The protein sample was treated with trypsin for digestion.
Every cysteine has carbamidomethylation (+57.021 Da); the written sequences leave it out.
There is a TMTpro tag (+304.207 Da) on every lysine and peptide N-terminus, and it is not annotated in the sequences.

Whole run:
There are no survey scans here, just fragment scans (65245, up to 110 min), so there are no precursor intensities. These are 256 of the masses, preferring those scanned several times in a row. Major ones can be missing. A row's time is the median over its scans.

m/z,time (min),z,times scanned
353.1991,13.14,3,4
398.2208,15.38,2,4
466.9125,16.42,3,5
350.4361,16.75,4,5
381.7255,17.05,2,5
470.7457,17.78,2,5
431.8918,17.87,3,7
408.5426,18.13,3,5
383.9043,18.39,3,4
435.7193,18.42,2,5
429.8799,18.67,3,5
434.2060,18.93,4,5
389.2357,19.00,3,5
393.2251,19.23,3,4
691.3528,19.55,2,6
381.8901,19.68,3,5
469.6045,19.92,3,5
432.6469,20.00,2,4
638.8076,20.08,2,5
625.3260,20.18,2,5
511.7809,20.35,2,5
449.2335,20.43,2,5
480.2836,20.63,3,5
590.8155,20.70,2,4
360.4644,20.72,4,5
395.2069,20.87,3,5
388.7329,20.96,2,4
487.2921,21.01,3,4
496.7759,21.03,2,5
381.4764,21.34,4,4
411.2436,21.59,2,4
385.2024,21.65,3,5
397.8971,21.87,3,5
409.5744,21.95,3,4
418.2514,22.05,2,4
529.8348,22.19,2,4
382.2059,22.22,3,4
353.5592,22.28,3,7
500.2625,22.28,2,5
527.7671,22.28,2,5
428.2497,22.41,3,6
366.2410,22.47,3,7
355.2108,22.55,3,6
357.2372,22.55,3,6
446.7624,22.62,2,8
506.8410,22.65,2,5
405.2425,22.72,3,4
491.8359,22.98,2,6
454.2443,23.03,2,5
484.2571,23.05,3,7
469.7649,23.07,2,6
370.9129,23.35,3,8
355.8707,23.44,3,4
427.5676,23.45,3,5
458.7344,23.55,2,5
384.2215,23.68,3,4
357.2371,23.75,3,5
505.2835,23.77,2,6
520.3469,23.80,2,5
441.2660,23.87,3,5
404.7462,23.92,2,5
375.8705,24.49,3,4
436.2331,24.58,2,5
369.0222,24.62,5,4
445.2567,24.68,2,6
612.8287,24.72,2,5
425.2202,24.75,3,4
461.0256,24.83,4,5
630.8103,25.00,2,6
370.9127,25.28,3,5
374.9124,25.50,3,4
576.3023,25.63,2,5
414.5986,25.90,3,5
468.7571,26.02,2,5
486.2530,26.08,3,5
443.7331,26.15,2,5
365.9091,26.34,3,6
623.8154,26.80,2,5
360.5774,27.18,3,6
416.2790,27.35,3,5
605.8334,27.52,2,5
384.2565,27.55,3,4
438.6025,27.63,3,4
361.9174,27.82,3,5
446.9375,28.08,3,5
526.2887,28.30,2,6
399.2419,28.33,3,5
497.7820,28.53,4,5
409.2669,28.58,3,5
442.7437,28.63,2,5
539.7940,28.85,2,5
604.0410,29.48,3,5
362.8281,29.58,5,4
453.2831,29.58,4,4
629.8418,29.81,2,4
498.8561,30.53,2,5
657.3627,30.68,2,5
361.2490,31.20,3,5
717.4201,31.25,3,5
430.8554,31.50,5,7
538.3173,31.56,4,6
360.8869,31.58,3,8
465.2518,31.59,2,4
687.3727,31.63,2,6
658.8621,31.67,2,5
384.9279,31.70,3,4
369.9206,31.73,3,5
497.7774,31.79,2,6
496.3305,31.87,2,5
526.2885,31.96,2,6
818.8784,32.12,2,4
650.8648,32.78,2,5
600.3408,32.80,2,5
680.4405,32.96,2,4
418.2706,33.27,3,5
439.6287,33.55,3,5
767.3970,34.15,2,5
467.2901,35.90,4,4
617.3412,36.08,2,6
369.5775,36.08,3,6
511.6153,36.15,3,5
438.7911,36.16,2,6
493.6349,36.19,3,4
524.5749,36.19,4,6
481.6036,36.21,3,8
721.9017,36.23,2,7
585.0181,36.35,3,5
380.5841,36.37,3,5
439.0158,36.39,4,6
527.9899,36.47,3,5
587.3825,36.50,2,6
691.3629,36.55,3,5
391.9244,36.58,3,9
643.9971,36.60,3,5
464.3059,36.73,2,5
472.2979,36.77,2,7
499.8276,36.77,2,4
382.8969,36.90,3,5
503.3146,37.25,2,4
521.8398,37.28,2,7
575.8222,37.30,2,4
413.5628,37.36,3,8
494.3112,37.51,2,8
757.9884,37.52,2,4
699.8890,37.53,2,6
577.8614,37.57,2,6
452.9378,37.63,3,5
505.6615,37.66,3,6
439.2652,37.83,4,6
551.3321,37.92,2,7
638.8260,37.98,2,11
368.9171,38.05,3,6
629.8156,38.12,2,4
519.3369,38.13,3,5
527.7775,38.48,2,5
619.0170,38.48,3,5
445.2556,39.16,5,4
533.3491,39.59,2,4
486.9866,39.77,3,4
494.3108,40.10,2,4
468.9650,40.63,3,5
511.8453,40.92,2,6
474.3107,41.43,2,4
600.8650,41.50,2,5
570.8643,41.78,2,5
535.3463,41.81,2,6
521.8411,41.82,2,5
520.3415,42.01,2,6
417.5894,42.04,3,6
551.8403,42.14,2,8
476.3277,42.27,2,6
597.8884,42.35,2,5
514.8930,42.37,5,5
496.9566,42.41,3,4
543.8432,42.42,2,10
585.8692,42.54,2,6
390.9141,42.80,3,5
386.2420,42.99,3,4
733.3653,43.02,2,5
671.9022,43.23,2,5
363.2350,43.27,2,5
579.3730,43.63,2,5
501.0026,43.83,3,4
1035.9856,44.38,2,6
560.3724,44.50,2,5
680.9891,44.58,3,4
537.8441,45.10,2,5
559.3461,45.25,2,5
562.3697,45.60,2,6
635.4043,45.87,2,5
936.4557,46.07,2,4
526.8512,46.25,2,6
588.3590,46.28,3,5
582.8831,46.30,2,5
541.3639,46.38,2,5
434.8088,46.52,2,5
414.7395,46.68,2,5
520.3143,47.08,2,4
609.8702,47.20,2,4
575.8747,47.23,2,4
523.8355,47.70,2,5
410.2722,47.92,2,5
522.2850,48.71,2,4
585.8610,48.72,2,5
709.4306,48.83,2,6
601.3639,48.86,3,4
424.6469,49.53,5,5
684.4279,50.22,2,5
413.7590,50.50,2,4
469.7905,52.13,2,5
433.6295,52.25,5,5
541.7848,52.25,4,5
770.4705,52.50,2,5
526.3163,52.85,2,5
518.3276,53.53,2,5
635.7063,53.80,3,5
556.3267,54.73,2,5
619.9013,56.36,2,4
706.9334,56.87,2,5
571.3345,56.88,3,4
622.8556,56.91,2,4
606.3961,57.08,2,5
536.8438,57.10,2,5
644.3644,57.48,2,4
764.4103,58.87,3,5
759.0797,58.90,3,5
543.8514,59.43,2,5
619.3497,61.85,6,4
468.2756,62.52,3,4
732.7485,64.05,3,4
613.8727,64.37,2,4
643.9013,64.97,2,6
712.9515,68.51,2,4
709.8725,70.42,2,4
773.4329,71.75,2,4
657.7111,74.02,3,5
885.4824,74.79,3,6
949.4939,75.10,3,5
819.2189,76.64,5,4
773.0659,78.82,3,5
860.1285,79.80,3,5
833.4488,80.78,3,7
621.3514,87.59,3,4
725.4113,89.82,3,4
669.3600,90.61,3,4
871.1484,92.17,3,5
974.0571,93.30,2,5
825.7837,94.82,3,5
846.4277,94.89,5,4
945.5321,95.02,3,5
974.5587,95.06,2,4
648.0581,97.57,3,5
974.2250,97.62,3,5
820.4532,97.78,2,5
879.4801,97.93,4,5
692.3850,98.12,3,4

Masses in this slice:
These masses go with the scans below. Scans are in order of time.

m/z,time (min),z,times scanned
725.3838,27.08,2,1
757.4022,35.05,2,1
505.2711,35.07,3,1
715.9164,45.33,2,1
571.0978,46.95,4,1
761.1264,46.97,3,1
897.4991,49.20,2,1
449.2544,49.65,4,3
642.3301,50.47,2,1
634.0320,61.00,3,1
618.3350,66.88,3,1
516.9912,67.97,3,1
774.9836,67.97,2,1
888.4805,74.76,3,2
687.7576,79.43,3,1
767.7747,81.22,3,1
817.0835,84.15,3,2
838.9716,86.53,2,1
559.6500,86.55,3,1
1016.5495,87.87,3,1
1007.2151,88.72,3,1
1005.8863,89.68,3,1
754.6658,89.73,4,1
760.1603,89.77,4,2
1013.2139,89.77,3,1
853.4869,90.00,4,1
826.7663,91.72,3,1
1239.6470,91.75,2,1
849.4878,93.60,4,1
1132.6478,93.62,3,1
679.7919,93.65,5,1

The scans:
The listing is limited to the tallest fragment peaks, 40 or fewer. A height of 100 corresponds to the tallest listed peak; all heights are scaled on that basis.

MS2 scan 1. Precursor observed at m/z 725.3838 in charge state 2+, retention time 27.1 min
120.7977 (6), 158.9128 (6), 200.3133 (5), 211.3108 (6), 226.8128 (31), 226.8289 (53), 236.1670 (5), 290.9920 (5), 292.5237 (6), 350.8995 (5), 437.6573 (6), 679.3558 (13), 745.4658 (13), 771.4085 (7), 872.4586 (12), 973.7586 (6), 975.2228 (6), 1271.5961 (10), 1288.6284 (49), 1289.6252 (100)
Best candidate: SGETPQQAATR (60%)
Fragment matches:
771.4085  y7
872.4586  y8
679.3558  b4

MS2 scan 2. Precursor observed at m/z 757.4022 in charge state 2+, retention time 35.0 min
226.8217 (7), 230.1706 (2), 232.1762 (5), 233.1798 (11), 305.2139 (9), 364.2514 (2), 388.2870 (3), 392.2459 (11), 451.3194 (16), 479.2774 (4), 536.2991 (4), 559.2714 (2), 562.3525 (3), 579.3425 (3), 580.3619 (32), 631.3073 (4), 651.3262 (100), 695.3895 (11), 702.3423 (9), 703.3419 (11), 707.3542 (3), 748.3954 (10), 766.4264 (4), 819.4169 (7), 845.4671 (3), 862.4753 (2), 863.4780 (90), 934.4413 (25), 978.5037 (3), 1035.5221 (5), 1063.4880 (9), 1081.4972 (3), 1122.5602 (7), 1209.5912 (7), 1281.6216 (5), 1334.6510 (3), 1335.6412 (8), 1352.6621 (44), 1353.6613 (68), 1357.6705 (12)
Best candidate: SSGDPADQ[+0.9840]K (99%)
Fragment matches:
451.3194  y1
580.3619  y2
695.3895  y3
766.4264  y4
863.4780  y5
978.5037  y6
1035.5221  y7
1122.5602  y8
392.2459  b1
479.2774  b2
536.2991  b3
651.3262  b4
819.4169  b6
934.4413  b7
1063.4880  b8
562.3525  y2-H2O
845.4671  y5-H2O
364.2514  a1
748.3954  precursor-H2O++
305.2139  whole tag

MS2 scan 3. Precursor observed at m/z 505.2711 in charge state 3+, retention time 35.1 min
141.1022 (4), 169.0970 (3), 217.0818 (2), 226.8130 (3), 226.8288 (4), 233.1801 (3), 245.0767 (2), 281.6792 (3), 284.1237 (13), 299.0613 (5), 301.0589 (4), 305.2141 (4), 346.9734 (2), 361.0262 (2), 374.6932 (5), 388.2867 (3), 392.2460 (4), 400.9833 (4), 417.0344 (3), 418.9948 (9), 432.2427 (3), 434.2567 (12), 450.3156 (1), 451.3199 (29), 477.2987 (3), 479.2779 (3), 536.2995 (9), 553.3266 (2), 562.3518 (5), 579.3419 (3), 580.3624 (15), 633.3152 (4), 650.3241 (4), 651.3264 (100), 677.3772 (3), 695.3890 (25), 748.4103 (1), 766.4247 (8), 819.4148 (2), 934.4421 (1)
Same neutral mass as scan 2, in a different charge state and at about the same time. Shared peaks include that scan's b3, b4, b6, b7, y1, y2, y3 and y4.
Best candidate: SSGDPADQ[+0.9840]K (99%)
Fragment matches:
451.3199  y1
580.3624  y2
695.3890  y3
766.4247  y4
432.2427  y5++
392.2460  b1
479.2779  b2
536.2995  b3
651.3264  b4
819.4148  b6
934.4421  b7
562.3518  y2-H2O
677.3772  y3-H2O
748.4103  y4-H2O
633.3152  b4-H2O
141.1022  int PA-CO
169.0970  int PA
217.0818  int DQ[+0.9840]-CO
245.0767  int DQ[+0.9840]
284.1237  int DPA
305.2141  whole tag

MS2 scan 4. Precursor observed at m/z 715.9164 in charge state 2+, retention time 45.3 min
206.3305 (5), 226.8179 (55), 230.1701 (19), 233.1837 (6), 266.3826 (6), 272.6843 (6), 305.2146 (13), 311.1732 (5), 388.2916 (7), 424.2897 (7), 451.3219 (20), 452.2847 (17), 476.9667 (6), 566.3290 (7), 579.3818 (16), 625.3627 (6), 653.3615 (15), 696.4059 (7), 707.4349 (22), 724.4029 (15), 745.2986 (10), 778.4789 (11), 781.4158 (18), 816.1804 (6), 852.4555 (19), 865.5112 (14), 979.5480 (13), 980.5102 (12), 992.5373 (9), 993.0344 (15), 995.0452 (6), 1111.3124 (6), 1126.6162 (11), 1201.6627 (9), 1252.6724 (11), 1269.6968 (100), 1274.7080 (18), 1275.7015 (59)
Best candidate: FNSAGAQK (99%)
Fragment matches:
451.3219  y1
579.3818  y2
707.4349  y4
778.4789  y5
865.5112  y6
979.5480  y7
452.2847  b1
566.3290  b2
653.3615  b3
724.4029  b4
781.4158  b5
852.4555  b6
980.5102  b7
424.2897  a1
625.3627  a3
696.4059  a4
305.2146  whole tag

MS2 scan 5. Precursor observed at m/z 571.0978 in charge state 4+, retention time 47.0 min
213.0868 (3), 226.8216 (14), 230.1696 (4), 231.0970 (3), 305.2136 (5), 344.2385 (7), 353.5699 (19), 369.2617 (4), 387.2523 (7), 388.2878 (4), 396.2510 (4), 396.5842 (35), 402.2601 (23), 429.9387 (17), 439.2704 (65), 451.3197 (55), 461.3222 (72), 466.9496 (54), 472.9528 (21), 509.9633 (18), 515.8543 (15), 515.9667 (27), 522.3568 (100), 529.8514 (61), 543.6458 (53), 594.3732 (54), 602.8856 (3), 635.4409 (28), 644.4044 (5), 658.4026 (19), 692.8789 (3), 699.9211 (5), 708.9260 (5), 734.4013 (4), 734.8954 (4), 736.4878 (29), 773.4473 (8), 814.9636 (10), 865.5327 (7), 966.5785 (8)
Best candidate: KLAHEQTETLAK (99%)
Fragment matches:
451.3197  y1
522.3568  y2
635.4409  y3
736.4878  y4
865.5327  y5
966.5785  y6
369.2617  b1++
461.3222  b3++
529.8514  b4++
353.5699  b4+++
594.3732  b5++
396.5842  b5+++
658.4026  b6++
439.2704  b6+++
708.9260  b7++
472.9528  b7+++
773.4473  b8++
515.9667  b8+++
699.9211  b7-H2O++
814.9636  b9-H2O++
213.0868  int TE-H2O
231.0970  int TE
305.2136  whole tag

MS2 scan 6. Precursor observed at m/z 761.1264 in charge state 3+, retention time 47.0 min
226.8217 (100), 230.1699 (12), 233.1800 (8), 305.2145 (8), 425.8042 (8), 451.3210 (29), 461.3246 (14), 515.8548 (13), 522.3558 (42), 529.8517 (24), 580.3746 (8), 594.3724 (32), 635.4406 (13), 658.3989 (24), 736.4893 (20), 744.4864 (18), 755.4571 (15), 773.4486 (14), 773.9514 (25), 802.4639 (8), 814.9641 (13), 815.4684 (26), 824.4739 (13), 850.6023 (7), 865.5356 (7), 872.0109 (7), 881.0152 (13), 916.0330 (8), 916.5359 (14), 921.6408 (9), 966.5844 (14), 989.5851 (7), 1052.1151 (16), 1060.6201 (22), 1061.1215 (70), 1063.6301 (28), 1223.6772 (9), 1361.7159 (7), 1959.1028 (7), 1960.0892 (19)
The same neutral mass as scan 5, in a different charge state and at about the same time. The peaks in common include scan 5's b6++, b8++, y1, y2, y3, y4, y5 and y6.
Best candidate: KLAHEQTETLAK (99%)
Fragment matches:
451.3210  y1
522.3558  y2
635.4406  y3
736.4893  y4
865.5356  y5
966.5844  y6
1223.6772  y8
850.6023  b2
425.8042  b2++
921.6408  b3
461.3246  b3++
529.8517  b4++
594.3724  b5++
658.3989  b6++
773.4486  b8++
916.0330  b11++
814.9641  b9-H2O++
815.4684  b9-NH3++
872.0109  b10-NH3++
755.4571  precursor-NH3+++
305.2145  whole tag
773.9514  b8++ iso1
916.5359  b11++ iso1

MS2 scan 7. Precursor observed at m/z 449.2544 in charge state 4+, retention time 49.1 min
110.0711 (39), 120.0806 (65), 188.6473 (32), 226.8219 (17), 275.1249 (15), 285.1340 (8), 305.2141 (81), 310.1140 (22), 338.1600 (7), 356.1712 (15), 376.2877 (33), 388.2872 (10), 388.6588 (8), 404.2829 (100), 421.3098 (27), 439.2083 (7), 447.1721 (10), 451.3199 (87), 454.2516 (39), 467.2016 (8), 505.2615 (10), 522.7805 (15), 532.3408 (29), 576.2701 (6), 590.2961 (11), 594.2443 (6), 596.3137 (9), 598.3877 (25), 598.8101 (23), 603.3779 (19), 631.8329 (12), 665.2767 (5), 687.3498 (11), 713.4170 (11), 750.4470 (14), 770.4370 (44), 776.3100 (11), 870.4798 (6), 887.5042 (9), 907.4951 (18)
Best candidate: VQAFHHGDFK (99%)
Fragment matches:
451.3199  y1
598.3877  y2
713.4170  y3
770.4370  y4
907.4951  y5
454.2516  y5++
522.7805  y6++
596.3137  y7++
631.8329  y8++
404.2829  b1
532.3408  b2
603.3779  b3
750.4470  b4
887.5042  b5
598.8101  b8++
687.3498  y9-NH3++
870.4798  b5-NH3
590.2961  b8-NH3++
376.2877  a1
275.1249  int HH
285.1340  int FH
310.1140  int HGD
356.1712  int AFH
447.1721  int HHGD
110.0711  immonium H
120.0806  immonium F
305.2141  whole tag

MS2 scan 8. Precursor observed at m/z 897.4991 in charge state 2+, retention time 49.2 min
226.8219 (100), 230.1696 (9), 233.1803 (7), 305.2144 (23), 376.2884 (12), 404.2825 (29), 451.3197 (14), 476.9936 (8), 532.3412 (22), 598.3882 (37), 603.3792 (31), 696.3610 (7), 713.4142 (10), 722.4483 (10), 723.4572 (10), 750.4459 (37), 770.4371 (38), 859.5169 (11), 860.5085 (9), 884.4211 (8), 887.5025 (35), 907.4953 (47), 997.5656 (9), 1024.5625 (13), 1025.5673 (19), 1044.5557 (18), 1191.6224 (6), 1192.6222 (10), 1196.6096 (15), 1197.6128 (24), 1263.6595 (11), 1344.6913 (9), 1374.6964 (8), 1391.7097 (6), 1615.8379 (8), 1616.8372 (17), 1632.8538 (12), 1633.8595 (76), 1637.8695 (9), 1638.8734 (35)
The same neutral mass as scan 7, in a different charge state and at about the same time. Recurring here: that scan's b3, b4, b5, y1, y2, y3, y4 and y5.
Best candidate: VQAFHHGDFK (99%)
Fragment matches:
451.3197  y1
598.3882  y2
713.4142  y3
770.4371  y4
907.4953  y5
1044.5557  y6
1191.6224  y7
404.2825  b1
532.3412  b2
603.3792  b3
750.4459  b4
887.5025  b5
1024.5625  b6
1196.6096  b8
376.2884  a1
722.4483  a4
305.2144  whole tag

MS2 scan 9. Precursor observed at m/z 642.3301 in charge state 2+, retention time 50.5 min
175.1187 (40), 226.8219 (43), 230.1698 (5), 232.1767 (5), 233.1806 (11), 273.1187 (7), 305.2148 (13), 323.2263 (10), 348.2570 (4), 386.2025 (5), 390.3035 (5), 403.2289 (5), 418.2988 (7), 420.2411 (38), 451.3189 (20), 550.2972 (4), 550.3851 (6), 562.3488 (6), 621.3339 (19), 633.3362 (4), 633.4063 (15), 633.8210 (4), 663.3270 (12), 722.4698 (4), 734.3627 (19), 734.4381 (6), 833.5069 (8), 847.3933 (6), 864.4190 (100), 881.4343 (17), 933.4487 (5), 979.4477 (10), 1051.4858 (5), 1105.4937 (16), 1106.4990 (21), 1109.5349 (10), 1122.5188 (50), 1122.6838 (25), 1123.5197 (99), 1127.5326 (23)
Best candidate: N[+0.9840]NEAFLDR (99%)
Fragment matches:
175.1187  y1
403.2289  y3
550.2972  y4
621.3339  y5
864.4190  y7
420.2411  b1
663.3270  b3
734.3627  b4
881.4343  b5
1109.5349  b7
273.1187  y2-NH3
386.2025  y3-NH3
847.3933  y7-NH3
633.8210  precursor-NH3++
305.2148  whole tag

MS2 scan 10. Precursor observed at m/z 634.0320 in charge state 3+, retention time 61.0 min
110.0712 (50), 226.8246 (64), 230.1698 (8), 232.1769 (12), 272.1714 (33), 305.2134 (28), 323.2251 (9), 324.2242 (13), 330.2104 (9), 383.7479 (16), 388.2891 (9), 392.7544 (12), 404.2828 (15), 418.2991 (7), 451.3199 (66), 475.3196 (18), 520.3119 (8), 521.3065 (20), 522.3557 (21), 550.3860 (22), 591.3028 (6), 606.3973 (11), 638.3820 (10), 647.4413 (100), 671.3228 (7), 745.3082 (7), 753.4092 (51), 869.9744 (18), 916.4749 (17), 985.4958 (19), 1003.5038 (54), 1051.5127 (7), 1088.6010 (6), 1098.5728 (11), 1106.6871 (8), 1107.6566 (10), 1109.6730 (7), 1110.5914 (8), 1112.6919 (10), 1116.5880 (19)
Best candidate: VAYDYSIHPVK (99%)
Fragment matches:
451.3199  y1
550.3860  y2
647.4413  y3
324.2242  y3++
392.7544  y4++
404.2828  b1
475.3196  b2
638.3820  b3
753.4092  b4
916.4749  b5
1003.5038  b6
1116.5880  b7
985.4958  b6-H2O
1098.5728  b7-H2O
1088.6010  a7
110.0712  immonium H
305.2134  whole tag

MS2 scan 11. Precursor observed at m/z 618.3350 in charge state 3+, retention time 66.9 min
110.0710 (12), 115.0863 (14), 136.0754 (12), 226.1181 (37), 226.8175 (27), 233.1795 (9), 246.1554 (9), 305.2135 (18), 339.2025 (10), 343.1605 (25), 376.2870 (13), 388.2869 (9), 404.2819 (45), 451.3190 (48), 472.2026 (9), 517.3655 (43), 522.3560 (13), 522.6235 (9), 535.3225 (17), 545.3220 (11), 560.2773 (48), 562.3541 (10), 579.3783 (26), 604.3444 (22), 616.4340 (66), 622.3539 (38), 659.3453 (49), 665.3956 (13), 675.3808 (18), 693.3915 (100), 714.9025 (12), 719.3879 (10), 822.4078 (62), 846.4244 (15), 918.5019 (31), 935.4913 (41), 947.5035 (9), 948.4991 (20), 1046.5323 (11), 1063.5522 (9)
Best candidate: VMSAPQLYVGQEAR (99%)
Fragment matches:
246.1554  y2
560.2773  y5
659.3453  y6
822.4078  y7
935.4913  y8
1063.5522  y9
404.2819  b1
535.3225  b2
622.3539  b3
693.3915  b4
918.5019  b6
1046.5323  y9-NH3
604.3444  b3-H2O
675.3808  b4-H2O
376.2870  a1
665.3956  a4
226.1181  int PQ
339.2025  int PQL
136.0754  immonium Y
305.2135  whole tag

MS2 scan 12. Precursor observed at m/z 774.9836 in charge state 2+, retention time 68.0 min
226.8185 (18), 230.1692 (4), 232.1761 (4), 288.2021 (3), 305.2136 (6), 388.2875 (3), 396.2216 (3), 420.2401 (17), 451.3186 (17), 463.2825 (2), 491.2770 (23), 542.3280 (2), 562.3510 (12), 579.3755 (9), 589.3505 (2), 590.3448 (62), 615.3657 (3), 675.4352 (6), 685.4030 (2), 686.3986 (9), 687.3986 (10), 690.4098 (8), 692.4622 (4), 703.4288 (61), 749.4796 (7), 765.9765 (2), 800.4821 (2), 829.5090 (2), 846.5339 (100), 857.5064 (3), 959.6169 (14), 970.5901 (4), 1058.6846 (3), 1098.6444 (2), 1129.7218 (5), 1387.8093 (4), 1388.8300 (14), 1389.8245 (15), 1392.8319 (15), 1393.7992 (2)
Best candidate: DAVIPGLQK (50%); else DAVIPGIQK (50%)
I/L variants: identical fragment masses.
Fragment matches (best match):
451.3186  y1
579.3755  y2
692.4622  y3
749.4796  y4
846.5339  y5
959.6169  y6
1058.6846  y7
1129.7218  y8
420.2401  b1
491.2770  b2
590.3448  b3
703.4288  b4
800.4821  b5
857.5064  b6
970.5901  b7
1098.6444  b8
675.4352  y3-NH3
829.5090  y5-NH3
463.2825  a2
562.3510  a3
765.9765  precursor-H2O++
396.2216  int PGLQ
305.2136  whole tag

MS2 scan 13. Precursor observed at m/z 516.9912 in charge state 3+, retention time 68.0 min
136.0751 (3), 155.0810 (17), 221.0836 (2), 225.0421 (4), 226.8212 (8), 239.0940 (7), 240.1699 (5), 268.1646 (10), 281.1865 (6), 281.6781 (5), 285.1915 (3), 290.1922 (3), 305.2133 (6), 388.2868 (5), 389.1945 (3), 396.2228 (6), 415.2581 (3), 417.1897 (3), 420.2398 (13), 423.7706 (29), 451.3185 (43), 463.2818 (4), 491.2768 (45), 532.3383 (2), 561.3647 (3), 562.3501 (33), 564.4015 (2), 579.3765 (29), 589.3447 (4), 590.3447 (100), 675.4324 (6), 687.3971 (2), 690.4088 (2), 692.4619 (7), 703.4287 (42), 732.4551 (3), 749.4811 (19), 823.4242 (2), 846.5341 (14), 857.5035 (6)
Best candidate: DAVIPGLQK (50%); else DAVIPGIQK (50%)
I/L variants: identical fragment masses.
Fragment matches (best match):
451.3185  y1
579.3765  y2
290.1922  y2++
692.4619  y3
749.4811  y4
846.5341  y5
423.7706  y5++
420.2398  b1
491.2768  b2
590.3447  b3
703.4287  b4
857.5035  b6
561.3647  y2-H2O
281.6781  y2-NH3++
675.4324  y3-NH3
732.4551  y4-NH3
415.2581  y5-NH3++
463.2818  a2
562.3501  a3
155.0810  int PG
268.1646  int IPG
396.2228  int PGLQ
305.2133  whole tag

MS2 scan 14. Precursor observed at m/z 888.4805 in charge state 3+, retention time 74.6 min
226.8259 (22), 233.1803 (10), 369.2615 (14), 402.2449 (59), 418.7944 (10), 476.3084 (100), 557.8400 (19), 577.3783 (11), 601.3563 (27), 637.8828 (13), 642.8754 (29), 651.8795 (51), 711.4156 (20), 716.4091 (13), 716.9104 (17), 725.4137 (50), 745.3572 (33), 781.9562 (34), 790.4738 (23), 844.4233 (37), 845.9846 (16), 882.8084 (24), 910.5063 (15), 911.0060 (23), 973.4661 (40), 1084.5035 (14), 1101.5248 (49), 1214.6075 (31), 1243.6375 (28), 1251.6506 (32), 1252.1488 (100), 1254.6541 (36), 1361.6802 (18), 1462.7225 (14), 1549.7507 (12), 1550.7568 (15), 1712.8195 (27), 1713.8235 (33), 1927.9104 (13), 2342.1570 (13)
Best candidate: KVDYSTFLQEVNNDQVR (99%)
Fragment matches:
402.2449  y3
745.3572  y6
844.4233  y7
973.4661  y8
1101.5248  y9
1214.6075  y10
1361.6802  y11
1462.7225  y12
1549.7507  y13
1712.8195  y14
369.2615  b1++
418.7944  b2++
476.3084  b3++
557.8400  b4++
601.3563  b5++
651.8795  b6++
725.4137  b7++
781.9562  b8++
845.9846  b9++
910.5063  b10++
1084.5035  y9-NH3
642.8754  b6-H2O++
716.4091  b7-H2O++
882.8084  precursor-NH3+++
716.9104  b7-H2O++ iso1
911.0060  b10++ iso1
1550.7568  y13 iso1
1713.8235  y14 iso1

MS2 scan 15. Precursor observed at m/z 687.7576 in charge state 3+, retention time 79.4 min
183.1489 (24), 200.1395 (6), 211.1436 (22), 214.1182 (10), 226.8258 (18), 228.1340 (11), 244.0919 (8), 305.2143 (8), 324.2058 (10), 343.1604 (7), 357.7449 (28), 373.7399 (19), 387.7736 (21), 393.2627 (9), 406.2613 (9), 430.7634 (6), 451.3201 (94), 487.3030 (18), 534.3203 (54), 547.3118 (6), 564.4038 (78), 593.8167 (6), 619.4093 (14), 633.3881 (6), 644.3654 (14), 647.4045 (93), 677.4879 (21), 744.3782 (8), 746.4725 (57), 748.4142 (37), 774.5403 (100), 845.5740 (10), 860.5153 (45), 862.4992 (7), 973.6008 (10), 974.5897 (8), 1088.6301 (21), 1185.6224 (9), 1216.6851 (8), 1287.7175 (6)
Best candidate: TQIVNLDQAPLIK (99%)
Fragment matches:
451.3201  y1
564.4038  y2
677.4879  y3
774.5403  y4
387.7736  y4++
845.5740  y5
406.2613  b1
534.3203  b2
647.4045  b3
746.4725  b4
860.5153  b5
973.6008  b6
1088.6301  b7
1216.6851  b8
1287.7175  b9
619.4093  a3
183.1489  int PL-CO
200.1395  int NL-CO
211.1436  int PL
214.1182  int VN
228.1340  int NL
244.0919  int DQ
343.1604  int NLD
305.2143  whole tag

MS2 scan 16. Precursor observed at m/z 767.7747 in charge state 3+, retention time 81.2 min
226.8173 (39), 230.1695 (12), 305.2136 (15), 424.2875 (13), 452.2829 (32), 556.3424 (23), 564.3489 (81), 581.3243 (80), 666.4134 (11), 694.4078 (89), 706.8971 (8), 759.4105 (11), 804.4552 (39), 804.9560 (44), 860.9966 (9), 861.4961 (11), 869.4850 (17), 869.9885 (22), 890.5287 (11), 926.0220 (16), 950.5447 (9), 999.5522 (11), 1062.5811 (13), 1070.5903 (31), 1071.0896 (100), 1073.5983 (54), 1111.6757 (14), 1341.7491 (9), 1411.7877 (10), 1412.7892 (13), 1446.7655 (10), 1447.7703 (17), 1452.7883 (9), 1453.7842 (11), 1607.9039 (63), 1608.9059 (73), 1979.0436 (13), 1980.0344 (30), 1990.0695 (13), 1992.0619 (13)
Best candidate: FEIPVANDKDLYLR (99%)
Fragment matches:
564.3489  y4
1111.6757  y6
556.3424  y6++
1411.7877  y9
1607.9039  y11
804.4552  y11++
860.9966  y12++
452.2829  b1
581.3243  b2
694.4078  b3
890.5287  b5
869.4850  b10++
926.0220  b11++
424.2875  a1
666.4134  a3
305.2136  whole tag
804.9560  y11++ iso1
861.4961  y12++ iso1
869.9885  b10++ iso1
1412.7892  y9 iso1
1608.9059  y11 iso1

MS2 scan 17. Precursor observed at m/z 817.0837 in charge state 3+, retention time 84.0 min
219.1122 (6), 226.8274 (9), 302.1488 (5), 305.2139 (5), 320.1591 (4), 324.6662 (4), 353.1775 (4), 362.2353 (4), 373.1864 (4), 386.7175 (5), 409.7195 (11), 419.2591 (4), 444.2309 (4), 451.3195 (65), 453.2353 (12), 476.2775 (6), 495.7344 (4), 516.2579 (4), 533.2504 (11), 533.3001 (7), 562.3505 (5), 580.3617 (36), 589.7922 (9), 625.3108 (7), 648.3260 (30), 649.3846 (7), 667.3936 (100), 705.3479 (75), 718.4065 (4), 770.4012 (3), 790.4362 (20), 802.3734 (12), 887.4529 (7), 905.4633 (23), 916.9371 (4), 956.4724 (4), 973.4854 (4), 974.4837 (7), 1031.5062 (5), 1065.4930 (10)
Best candidate: GGGDGISGCLASAVMCAEK picked at isotope +1 (45%); else GGGDGISCGLASAVMCAEK picked at isotope +1 (30%)
The order of two neighbouring residues is in doubt.
Fragment matches (best match):
451.3195  y1
580.3617  y2
362.2353  b1
419.2591  b2
476.2775  b3
648.3260  b5
905.4633  b8
1065.4930  b9
562.3505  y2-H2O
887.4529  b8-H2O
305.2139  whole tag

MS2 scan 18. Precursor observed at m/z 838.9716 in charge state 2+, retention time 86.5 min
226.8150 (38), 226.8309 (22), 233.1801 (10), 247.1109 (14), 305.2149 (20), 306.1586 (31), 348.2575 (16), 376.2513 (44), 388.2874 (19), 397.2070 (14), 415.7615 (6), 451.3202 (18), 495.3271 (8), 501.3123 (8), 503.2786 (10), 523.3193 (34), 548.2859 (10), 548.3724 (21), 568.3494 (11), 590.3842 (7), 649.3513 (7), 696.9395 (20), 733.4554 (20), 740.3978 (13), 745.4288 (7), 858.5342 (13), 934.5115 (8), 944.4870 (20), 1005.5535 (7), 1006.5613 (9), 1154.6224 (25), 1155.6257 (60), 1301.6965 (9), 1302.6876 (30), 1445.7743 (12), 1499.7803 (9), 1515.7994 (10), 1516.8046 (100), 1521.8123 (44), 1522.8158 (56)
Best candidate: AFPLPVAEIEMR (90%)
Fragment matches:
306.1586  y2
548.2859  y4
944.4870  y8
1154.6224  y10
1301.6965  y11
376.2513  b1
523.3193  b2
733.4554  b4
348.2575  a1
495.3271  a2
397.2070  int PVAE
305.2149  whole tag

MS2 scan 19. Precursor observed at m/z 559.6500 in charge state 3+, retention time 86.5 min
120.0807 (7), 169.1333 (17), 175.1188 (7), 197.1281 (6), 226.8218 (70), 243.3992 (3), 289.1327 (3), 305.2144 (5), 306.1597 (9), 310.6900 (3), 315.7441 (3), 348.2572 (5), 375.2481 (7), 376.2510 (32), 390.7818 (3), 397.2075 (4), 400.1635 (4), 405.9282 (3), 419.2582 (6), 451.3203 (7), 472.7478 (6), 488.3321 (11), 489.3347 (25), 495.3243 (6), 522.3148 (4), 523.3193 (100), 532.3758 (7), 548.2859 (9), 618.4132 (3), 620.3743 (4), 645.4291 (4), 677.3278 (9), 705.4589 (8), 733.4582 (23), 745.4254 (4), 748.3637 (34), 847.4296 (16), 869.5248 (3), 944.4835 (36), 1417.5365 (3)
The same neutral mass as scan 18, at another charge and at about the same time. Shared peaks include that scan's b1, b2, b4, y2, y4 and y8.
Best candidate: AFPLPVAEIEMR (99%)
Fragment matches:
175.1188  y1
306.1597  y2
548.2859  y4
677.3278  y5
748.3637  y6
847.4296  y7
944.4835  y8
472.7478  y8++
376.2510  b1
523.3193  b2
620.3743  b3
733.4582  b4
289.1327  y2-NH3
348.2572  a1
495.3243  a2
705.4589  a4
169.1333  int PV-CO
197.1281  int PV
397.2075  int PVAE
120.0807  immonium F
305.2144  whole tag

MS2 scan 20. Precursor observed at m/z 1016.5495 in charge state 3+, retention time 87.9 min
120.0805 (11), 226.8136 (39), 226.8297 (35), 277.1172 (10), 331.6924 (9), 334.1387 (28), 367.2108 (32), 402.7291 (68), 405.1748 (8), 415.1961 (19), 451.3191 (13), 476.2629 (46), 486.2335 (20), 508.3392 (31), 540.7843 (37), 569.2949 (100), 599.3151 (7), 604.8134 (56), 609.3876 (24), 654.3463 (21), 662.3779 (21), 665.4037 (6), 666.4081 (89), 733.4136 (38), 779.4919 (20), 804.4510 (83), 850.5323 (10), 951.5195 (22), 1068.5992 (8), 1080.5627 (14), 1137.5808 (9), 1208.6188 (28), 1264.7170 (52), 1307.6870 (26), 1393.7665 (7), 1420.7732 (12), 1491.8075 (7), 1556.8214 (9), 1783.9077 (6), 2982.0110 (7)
Best candidate: TQGAAAFEGAVIAYEPVW[+31.9898]AIGTGK (90%)
Fragment matches:
451.3191  y1
508.3392  y2
609.3876  y3
666.4081  y4
779.4919  y5
850.5323  y6
1068.5992  y7
1264.7170  y9
1393.7665  y10
1556.8214  y11
662.3779  b4
733.4136  b5
804.4510  b6
951.5195  b7
1080.5627  b8
1137.5808  b9
1208.6188  b10
1307.6870  b11
1420.7732  b12
1491.8075  b13
1783.9077  b15
277.1172  int FE
334.1387  int FEG
405.1748  int AFEG
415.1961  int PVW[+31.9898]
486.2335  int PVW[+31.9898]A
599.3151  int PVW[+31.9898]AI
120.0805  immonium F

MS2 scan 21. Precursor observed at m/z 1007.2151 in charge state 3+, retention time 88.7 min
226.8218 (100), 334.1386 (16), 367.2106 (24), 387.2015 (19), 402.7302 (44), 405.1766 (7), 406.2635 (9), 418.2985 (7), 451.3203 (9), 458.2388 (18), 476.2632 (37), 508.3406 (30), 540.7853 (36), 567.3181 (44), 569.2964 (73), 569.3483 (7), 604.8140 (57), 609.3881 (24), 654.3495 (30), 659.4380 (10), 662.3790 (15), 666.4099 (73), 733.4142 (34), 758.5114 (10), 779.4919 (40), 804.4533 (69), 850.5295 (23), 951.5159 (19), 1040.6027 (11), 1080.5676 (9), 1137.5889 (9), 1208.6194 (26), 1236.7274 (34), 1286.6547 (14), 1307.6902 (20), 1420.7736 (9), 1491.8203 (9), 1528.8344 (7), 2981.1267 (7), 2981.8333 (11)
Compared with scan 20, this peptide measures about 28.00 Da lighter. Recurring here: that scan's b12, b13, y1, y2, y3, y4, y5 and y6. Moved by the same mass: scan 20's y7 to 1040.6027, y9 to 1236.7274, y11 to 1528.8344.
Best candidate: TQGAAAFEGAVIAYEPVW[+3.9949]AIGTGK (90%)
Fragment matches:
451.3203  y1
508.3406  y2
609.3881  y3
666.4099  y4
779.4919  y5
850.5295  y6
1040.6027  y7
1236.7274  y9
1528.8344  y11
406.2635  b1
662.3790  b4
733.4142  b5
804.4533  b6
951.5159  b7
1080.5676  b8
1137.5889  b9
1208.6194  b10
1307.6902  b11
1420.7736  b12
1491.8203  b13
334.1386  int FEG
387.2015  int PVW[+3.9949]
405.1766  int AFEG
458.2388  int PVW[+3.9949]A

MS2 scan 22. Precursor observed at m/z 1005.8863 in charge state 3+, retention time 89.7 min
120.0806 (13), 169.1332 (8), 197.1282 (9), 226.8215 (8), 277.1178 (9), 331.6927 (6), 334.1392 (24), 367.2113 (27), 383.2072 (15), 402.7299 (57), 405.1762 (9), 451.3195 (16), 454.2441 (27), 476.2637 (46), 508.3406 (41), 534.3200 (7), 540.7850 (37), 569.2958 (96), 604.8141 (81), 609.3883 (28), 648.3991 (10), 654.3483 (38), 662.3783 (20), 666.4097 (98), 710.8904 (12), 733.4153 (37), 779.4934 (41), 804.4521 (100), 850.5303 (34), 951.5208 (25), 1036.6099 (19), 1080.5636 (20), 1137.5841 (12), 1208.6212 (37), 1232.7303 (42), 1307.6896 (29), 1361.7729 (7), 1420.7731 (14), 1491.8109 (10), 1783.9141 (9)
Relative to scan 21, this peptide measures about 3.99 Da lighter. Recurring here: that scan's b12, b13, y1, y2, y3, y4, y5 and y6. Moved by the same mass: that scan's y7 to 1036.6099, y9 to 1232.7303.
Best candidate: TQGAAAFEGAVIAYEPVWAIGTGK (99%)
Fragment matches:
451.3195  y1
508.3406  y2
609.3883  y3
666.4097  y4
779.4934  y5
850.5303  y6
1036.6099  y7
1232.7303  y9
1361.7729  y10
534.3200  b2
662.3783  b4
733.4153  b5
804.4521  b6
951.5208  b7
1080.5636  b8
1137.5841  b9
1208.6212  b10
1307.6896  b11
1420.7731  b12
1491.8109  b13
1783.9141  b15
648.3991  y4-H2O
169.1332  int PV-CO
197.1282  int PV
277.1178  int FE
334.1392  int FEG
383.2072  int PVW
405.1762  int AFEG
454.2441  int PVWA
120.0806  immonium F

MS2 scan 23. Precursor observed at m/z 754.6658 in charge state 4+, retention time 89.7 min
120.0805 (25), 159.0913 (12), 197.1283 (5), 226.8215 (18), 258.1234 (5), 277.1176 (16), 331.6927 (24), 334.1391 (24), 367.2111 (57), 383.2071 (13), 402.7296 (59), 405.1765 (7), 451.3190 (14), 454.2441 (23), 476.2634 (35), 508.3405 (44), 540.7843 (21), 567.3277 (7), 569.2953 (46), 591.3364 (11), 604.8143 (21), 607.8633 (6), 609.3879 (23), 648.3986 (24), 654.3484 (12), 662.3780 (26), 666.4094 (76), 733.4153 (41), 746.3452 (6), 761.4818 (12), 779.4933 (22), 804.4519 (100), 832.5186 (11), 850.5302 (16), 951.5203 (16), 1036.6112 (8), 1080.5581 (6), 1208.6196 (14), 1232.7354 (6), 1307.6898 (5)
Same neutral mass as scan 22, at another charge and at about the same time. Shared peaks include that scan's y1, y2, y3, y4, y5, y6, y7 and y9.
Best candidate: TQGAAAFEGAVIAYEPVWAIGTGK (99%)
Fragment matches:
451.3190  y1
508.3405  y2
609.3879  y3
666.4094  y4
779.4933  y5
850.5302  y6
1036.6112  y7
1232.7354  y9
591.3364  b3
662.3780  b4
733.4153  b5
804.4519  b6
951.5203  b7
1080.5581  b8
1208.6196  b10
1307.6898  b11
648.3986  y4-H2O
761.4818  y5-H2O
832.5186  y6-H2O
607.8633  y9-H2O++
197.1283  int PV
258.1234  int WA
277.1176  int FE
334.1391  int FEG
383.2071  int PVW
405.1765  int AFEG
454.2441  int PVWA
567.3277  int PVWAI
120.0805  immonium F
159.0913  immonium W

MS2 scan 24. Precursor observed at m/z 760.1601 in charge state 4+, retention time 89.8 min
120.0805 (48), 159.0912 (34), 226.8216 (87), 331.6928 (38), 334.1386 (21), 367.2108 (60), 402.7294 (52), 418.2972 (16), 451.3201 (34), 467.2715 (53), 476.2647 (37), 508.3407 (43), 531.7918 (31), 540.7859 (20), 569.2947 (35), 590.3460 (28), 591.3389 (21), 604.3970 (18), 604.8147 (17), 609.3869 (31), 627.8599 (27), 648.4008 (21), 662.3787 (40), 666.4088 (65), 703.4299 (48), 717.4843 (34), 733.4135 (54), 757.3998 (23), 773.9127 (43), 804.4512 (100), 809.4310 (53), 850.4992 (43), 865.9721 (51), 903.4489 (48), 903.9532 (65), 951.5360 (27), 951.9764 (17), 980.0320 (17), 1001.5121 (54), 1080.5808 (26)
Relative to scan 22, the neutral mass is about 21.97 Da heavier. Recurring here: that scan's b4, b5, b6, y1, y2, y3 and y4.
Best candidate: TQGAAAFEGAVIAYEPVWAIGTGK with a sodium ion in place of a proton (+21.982 Da); the site is not settled (90%)
Fragment matches:
451.3201  y1
508.3407  y2
609.3869  y3
666.4088  y4
773.9127  y11++
809.4310  y12++
865.9721  y13++
591.3389  b3
662.3787  b4
733.4135  b5
804.4512  b6
648.4008  y4-H2O
334.1386  int FEG
120.0805  immonium F
159.0912  immonium W

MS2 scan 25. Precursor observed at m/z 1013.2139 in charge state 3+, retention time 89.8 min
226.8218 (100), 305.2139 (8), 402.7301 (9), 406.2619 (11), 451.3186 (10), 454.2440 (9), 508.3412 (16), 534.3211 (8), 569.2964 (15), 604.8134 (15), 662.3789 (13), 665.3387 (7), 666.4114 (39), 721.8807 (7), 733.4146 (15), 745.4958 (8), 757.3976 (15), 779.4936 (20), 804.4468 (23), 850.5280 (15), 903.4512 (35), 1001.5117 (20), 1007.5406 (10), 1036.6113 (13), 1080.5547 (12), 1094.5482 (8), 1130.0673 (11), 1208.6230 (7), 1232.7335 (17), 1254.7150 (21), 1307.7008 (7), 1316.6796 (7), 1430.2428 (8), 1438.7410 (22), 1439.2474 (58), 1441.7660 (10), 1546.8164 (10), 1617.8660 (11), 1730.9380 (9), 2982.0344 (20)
The same neutral mass as scan 24, at another charge and at about the same time. The peaks in common include that scan's b4, b5, b6, y1, y2 and y4.
Best candidate: TQGAAAFEGAVIAYEPVWAIGTGK with a sodium ion in place of a proton (+21.982 Da); the site is not settled (90%)
Fragment matches:
451.3186  y1
508.3412  y2
666.4114  y4
779.4936  y5
850.5280  y6
1036.6113  y7
1232.7335  y9
1546.8164  y11
1617.8660  y12
1730.9380  y13
1316.6796  y23++
406.2619  b1
534.3211  b2
662.3789  b4
733.4146  b5
804.4468  b6
1080.5547  b8
1208.6230  b10
1307.7008  b11
1007.5406  precursor-NH3+++
454.2440  int PVWA
305.2139  whole tag

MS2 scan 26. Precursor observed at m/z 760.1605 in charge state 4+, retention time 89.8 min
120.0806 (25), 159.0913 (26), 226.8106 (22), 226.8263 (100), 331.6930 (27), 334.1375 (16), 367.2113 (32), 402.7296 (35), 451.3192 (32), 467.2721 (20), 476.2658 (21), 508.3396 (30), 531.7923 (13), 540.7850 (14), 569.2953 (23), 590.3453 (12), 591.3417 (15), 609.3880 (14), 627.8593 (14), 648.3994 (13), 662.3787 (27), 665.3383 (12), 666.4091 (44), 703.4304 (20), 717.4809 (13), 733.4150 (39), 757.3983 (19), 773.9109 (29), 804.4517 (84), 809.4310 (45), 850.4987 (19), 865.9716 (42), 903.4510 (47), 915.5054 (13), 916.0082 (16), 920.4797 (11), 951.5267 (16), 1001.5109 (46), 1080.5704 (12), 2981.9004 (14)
Same precursor as scan 24 and at about the same time. Recurring here: that scan's b6, y1, y2, y3, y4, y11++, y12++ and y13++.
Best candidate: TQGAAAFEGAVIAYEPVWAIGTGK with a sodium ion in place of a proton (+21.982 Da); the site is not settled (90%)
Fragment matches:
451.3192  y1
508.3396  y2
609.3880  y3
666.4091  y4
773.9109  y11++
809.4310  y12++
865.9716  y13++
915.5054  y14++
591.3417  b3
662.3787  b4
733.4150  b5
804.4517  b6
951.5267  b7
1080.5704  b8
648.3994  y4-H2O
334.1375  int FEG
120.0806  immonium F
159.0913  immonium W
916.0082  y14++ iso1

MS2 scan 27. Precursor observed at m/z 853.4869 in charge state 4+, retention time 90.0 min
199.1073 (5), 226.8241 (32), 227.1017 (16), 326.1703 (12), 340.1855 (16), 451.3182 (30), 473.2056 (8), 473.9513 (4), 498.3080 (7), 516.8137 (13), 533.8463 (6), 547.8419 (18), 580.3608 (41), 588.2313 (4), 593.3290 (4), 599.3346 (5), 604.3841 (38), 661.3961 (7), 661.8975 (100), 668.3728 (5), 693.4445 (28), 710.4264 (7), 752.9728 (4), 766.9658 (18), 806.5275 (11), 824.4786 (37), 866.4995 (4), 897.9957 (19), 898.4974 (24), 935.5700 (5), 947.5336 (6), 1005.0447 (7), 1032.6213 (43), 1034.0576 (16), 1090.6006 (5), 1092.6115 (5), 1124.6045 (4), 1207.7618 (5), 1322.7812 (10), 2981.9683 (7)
Best candidate: SKGNVIDPLDM[+15.9949]VDGISLPELLEK (99%)
Fragment matches:
451.3182  y1
580.3608  y2
693.4445  y3
806.5275  y4
935.5700  y5
1032.6213  y6
516.8137  y6++
498.3080  b4++
547.8419  b5++
1207.7618  b6
604.3841  b6++
1322.7812  b7
661.8975  b7++
710.4264  b8++
766.9658  b9++
824.4786  b10++
897.9957  b11++
947.5336  b12++
1005.0447  b13++
1124.6045  b16-H2O++
199.1073  int PE-CO
227.1017  int PE
326.1703  int IDP
340.1855  int LPE
473.2056  int PLDM[+15.9949]
898.4974  b11++ iso1

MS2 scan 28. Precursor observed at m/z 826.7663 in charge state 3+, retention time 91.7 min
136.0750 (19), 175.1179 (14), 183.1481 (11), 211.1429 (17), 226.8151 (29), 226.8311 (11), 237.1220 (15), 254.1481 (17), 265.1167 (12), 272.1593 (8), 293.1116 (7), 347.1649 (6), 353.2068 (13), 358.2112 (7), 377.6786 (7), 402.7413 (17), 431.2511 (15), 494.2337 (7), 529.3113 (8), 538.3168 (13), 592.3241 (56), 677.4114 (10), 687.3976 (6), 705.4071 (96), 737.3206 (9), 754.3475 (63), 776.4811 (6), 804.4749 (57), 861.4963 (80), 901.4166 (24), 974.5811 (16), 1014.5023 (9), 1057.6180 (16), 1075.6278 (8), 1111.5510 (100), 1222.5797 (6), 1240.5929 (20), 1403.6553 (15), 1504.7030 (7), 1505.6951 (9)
Best candidate: GTELVGLTYEPLFPYFGDR (99%)
Fragment matches:
175.1179  y1
347.1649  y3
494.2337  y4
754.3475  y6
377.6786  y6++
901.4166  y7
1014.5023  y8
1111.5510  y9
1240.5929  y10
1403.6553  y11
1504.7030  y12
592.3241  b3
705.4071  b4
804.4749  b5
861.4963  b6
974.5811  b7
1075.6278  b8
737.3206  y6-NH3
1222.5797  y10-H2O
687.3976  b4-H2O
1057.6180  b8-H2O
677.4114  a4
776.4811  a5
183.1481  int PL-CO
211.1429  int PL
237.1220  int TY-CO
254.1481  int GLT-H2O
265.1167  int TY
272.1593  int GLT
293.1116  int YE
358.2112  int PLF
136.0750  immonium Y
1505.6951  y12 iso1

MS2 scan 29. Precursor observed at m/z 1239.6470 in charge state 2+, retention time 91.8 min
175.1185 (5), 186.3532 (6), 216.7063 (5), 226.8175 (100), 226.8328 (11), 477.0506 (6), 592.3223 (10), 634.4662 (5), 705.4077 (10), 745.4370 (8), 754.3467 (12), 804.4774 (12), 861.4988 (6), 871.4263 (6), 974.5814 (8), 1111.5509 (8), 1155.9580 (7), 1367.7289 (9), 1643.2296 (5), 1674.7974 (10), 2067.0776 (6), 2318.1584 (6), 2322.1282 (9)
The same neutral mass as scan 28, in a different charge state and at about the same time. Shared peaks include that scan's b3, b4, b5, b6, b7, y1, y6 and y9.
Best candidate: GTELVGLTYEPLFPYFGDR (90%)
Fragment matches:
175.1185  y1
754.3467  y6
1111.5509  y9
1674.7974  y14
592.3223  b3
705.4077  b4
804.4774  b5
861.4988  b6
974.5814  b7
1367.7289  b10

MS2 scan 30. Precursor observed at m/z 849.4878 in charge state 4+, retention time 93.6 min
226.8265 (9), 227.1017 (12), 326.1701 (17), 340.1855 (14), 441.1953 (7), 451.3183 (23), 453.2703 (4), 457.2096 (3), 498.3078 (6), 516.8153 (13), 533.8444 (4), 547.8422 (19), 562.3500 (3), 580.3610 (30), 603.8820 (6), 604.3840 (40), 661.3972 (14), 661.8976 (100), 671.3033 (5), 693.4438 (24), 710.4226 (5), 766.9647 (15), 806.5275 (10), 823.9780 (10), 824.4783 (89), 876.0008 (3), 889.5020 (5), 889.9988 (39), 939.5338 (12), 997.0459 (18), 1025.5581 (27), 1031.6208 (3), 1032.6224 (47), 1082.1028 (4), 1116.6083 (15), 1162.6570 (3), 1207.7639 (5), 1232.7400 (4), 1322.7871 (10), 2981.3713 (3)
Against scan 27, this peptide measures about 16.00 Da lighter. The peaks in common include that scan's b9++, b10++, y1, y2, y3, y4, y6 and y6++. Shifted by that mass, divided by the ion's charge: scan 27's b11++ to 889.9988, b12++ to 939.5338, b13++ to 997.0459.
Best candidate: SKGNVIDPLDMVDGISLPELLEK (99%)
Fragment matches:
451.3183  y1
580.3610  y2
693.4438  y3
806.5275  y4
1032.6224  y6
516.8153  y6++
1232.7400  y8
498.3078  b4++
547.8422  b5++
1207.7639  b6
604.3840  b6++
1322.7871  b7
661.8976  b7++
710.4226  b8++
766.9647  b9++
824.4783  b10++
889.9988  b11++
939.5338  b12++
997.0459  b13++
1025.5581  b14++
1082.1028  b15++
562.3500  y2-H2O
1116.6083  b16-H2O++
227.1017  int PE
326.1701  int IDP
340.1855  int LPE
441.1953  int DPLD
453.2703  int LPEL
457.2096  int PLDM
671.3033  int PLDMVD

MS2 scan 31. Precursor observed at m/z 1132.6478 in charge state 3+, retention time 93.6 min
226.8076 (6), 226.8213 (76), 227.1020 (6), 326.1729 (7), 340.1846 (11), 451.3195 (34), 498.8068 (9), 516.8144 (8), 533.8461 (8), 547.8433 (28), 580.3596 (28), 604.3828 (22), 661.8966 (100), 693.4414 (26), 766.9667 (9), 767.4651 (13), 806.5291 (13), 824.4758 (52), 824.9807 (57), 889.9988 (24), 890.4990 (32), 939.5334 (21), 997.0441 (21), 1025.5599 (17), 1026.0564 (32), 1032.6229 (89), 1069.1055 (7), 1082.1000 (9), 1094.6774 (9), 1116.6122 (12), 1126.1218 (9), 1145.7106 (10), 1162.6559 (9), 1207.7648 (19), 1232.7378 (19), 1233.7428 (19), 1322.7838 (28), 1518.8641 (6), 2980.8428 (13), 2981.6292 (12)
Best candidate: SKGNVIDPLDMVDGISLPELLEK picked at isotope +1 (99%)
Fragment matches:
451.3195  y1
580.3596  y2
693.4414  y3
806.5291  y4
1032.6229  y6
516.8144  y6++
1145.7106  y7
1232.7378  y8
1094.6774  b5
547.8433  b5++
1207.7648  b6
604.3828  b6++
1322.7838  b7
661.8966  b7++
766.9667  b9++
824.4758  b10++
889.9988  b11++
939.5334  b12++
997.0441  b13++
1025.5599  b14++
1082.1000  b15++
1116.6122  b16-H2O++
227.1020  int PE
340.1846  int LPE
767.4651  b9++ iso1
824.9807  b10++ iso1
890.4990  b11++ iso1
1026.0564  b14++ iso1
1233.7428  y8 iso1

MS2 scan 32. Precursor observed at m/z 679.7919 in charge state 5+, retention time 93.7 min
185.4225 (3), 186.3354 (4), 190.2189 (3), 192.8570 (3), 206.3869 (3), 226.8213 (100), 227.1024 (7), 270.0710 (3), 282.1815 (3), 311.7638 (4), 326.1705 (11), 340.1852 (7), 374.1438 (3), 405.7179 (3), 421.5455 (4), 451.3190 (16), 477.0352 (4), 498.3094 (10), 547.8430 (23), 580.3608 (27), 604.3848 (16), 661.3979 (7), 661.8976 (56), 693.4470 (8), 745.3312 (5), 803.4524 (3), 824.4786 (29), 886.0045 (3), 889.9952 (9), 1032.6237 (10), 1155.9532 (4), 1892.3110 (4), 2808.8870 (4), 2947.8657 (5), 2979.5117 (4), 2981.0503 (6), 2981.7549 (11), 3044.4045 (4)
The same neutral mass as scan 30, in a different charge state and at about the same time. The peaks in common include scan 30's b6++, b7++, b10++, b11++, y1, y2, y3 and y6.
Best candidate: SKGNVIDPLDMVDGISLPELLEK (90%)
Fragment matches:
451.3190  y1
580.3608  y2
693.4470  y3
1032.6237  y6
498.3094  b4++
547.8430  b5++
604.3848  b6++
661.8976  b7++
824.4786  b10++
889.9952  b11++
227.1024  int PE
326.1705  int IDP
340.1852  int LPE

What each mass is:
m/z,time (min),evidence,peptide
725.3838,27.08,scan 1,SGETPQQAATR (uncertain)
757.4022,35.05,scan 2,SSGDPADQ[+0.9840]K
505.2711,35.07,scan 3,SSGDPADQ[+0.9840]K
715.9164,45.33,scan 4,FNSAGAQK
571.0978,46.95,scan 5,KLAHEQTETLAK
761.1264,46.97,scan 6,KLAHEQTETLAK
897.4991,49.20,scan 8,VQAFHHGDFK
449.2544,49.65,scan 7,VQAFHHGDFK
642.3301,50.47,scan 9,N[+0.9840]NEAFLDR
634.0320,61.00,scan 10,VAYDYSIHPVK
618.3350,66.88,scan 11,VMSAPQLYVGQEAR
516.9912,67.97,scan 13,DAVIPGLQK (I or L uncertain)
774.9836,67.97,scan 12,DAVIPGLQK (I or L uncertain)
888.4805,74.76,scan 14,KVDYSTFLQEVNNDQVR
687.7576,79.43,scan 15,TQIVNLDQAPLIK
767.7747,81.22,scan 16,FEIPVANDKDLYLR
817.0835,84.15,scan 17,GGGDGISGCLASAVMCAEK picked at isotope +1 (only a guess)
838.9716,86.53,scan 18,AFPLPVAEIEMR
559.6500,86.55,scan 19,AFPLPVAEIEMR
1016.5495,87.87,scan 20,TQGAAAFEGAVIAYEPVW[+31.9898]AIGTGK
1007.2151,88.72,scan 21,TQGAAAFEGAVIAYEPVW[+3.9949]AIGTGK
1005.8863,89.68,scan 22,TQGAAAFEGAVIAYEPVWAIGTGK
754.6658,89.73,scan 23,TQGAAAFEGAVIAYEPVWAIGTGK
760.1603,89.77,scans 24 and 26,TQGAAAFEGAVIAYEPVWAIGTGK with a sodium ion in place of a proton (+21.982 Da) (unlocalised)
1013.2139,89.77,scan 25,"TQGAAAFEGAVIAYEPVWAIGTGK and a sodium ion in place of a proton (+21.982 Da), position not fixed by the fragments"
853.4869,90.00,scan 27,SKGNVIDPLDM[+15.9949]VDGISLPELLEK
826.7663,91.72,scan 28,GTELVGLTYEPLFPYFGDR
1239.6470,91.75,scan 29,GTELVGLTYEPLFPYFGDR
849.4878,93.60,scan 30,SKGNVIDPLDMVDGISLPELLEK
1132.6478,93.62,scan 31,SKGNVIDPLDMVDGISLPELLEK picked at isotope +1
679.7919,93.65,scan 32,SKGNVIDPLDMVDGISLPELLEK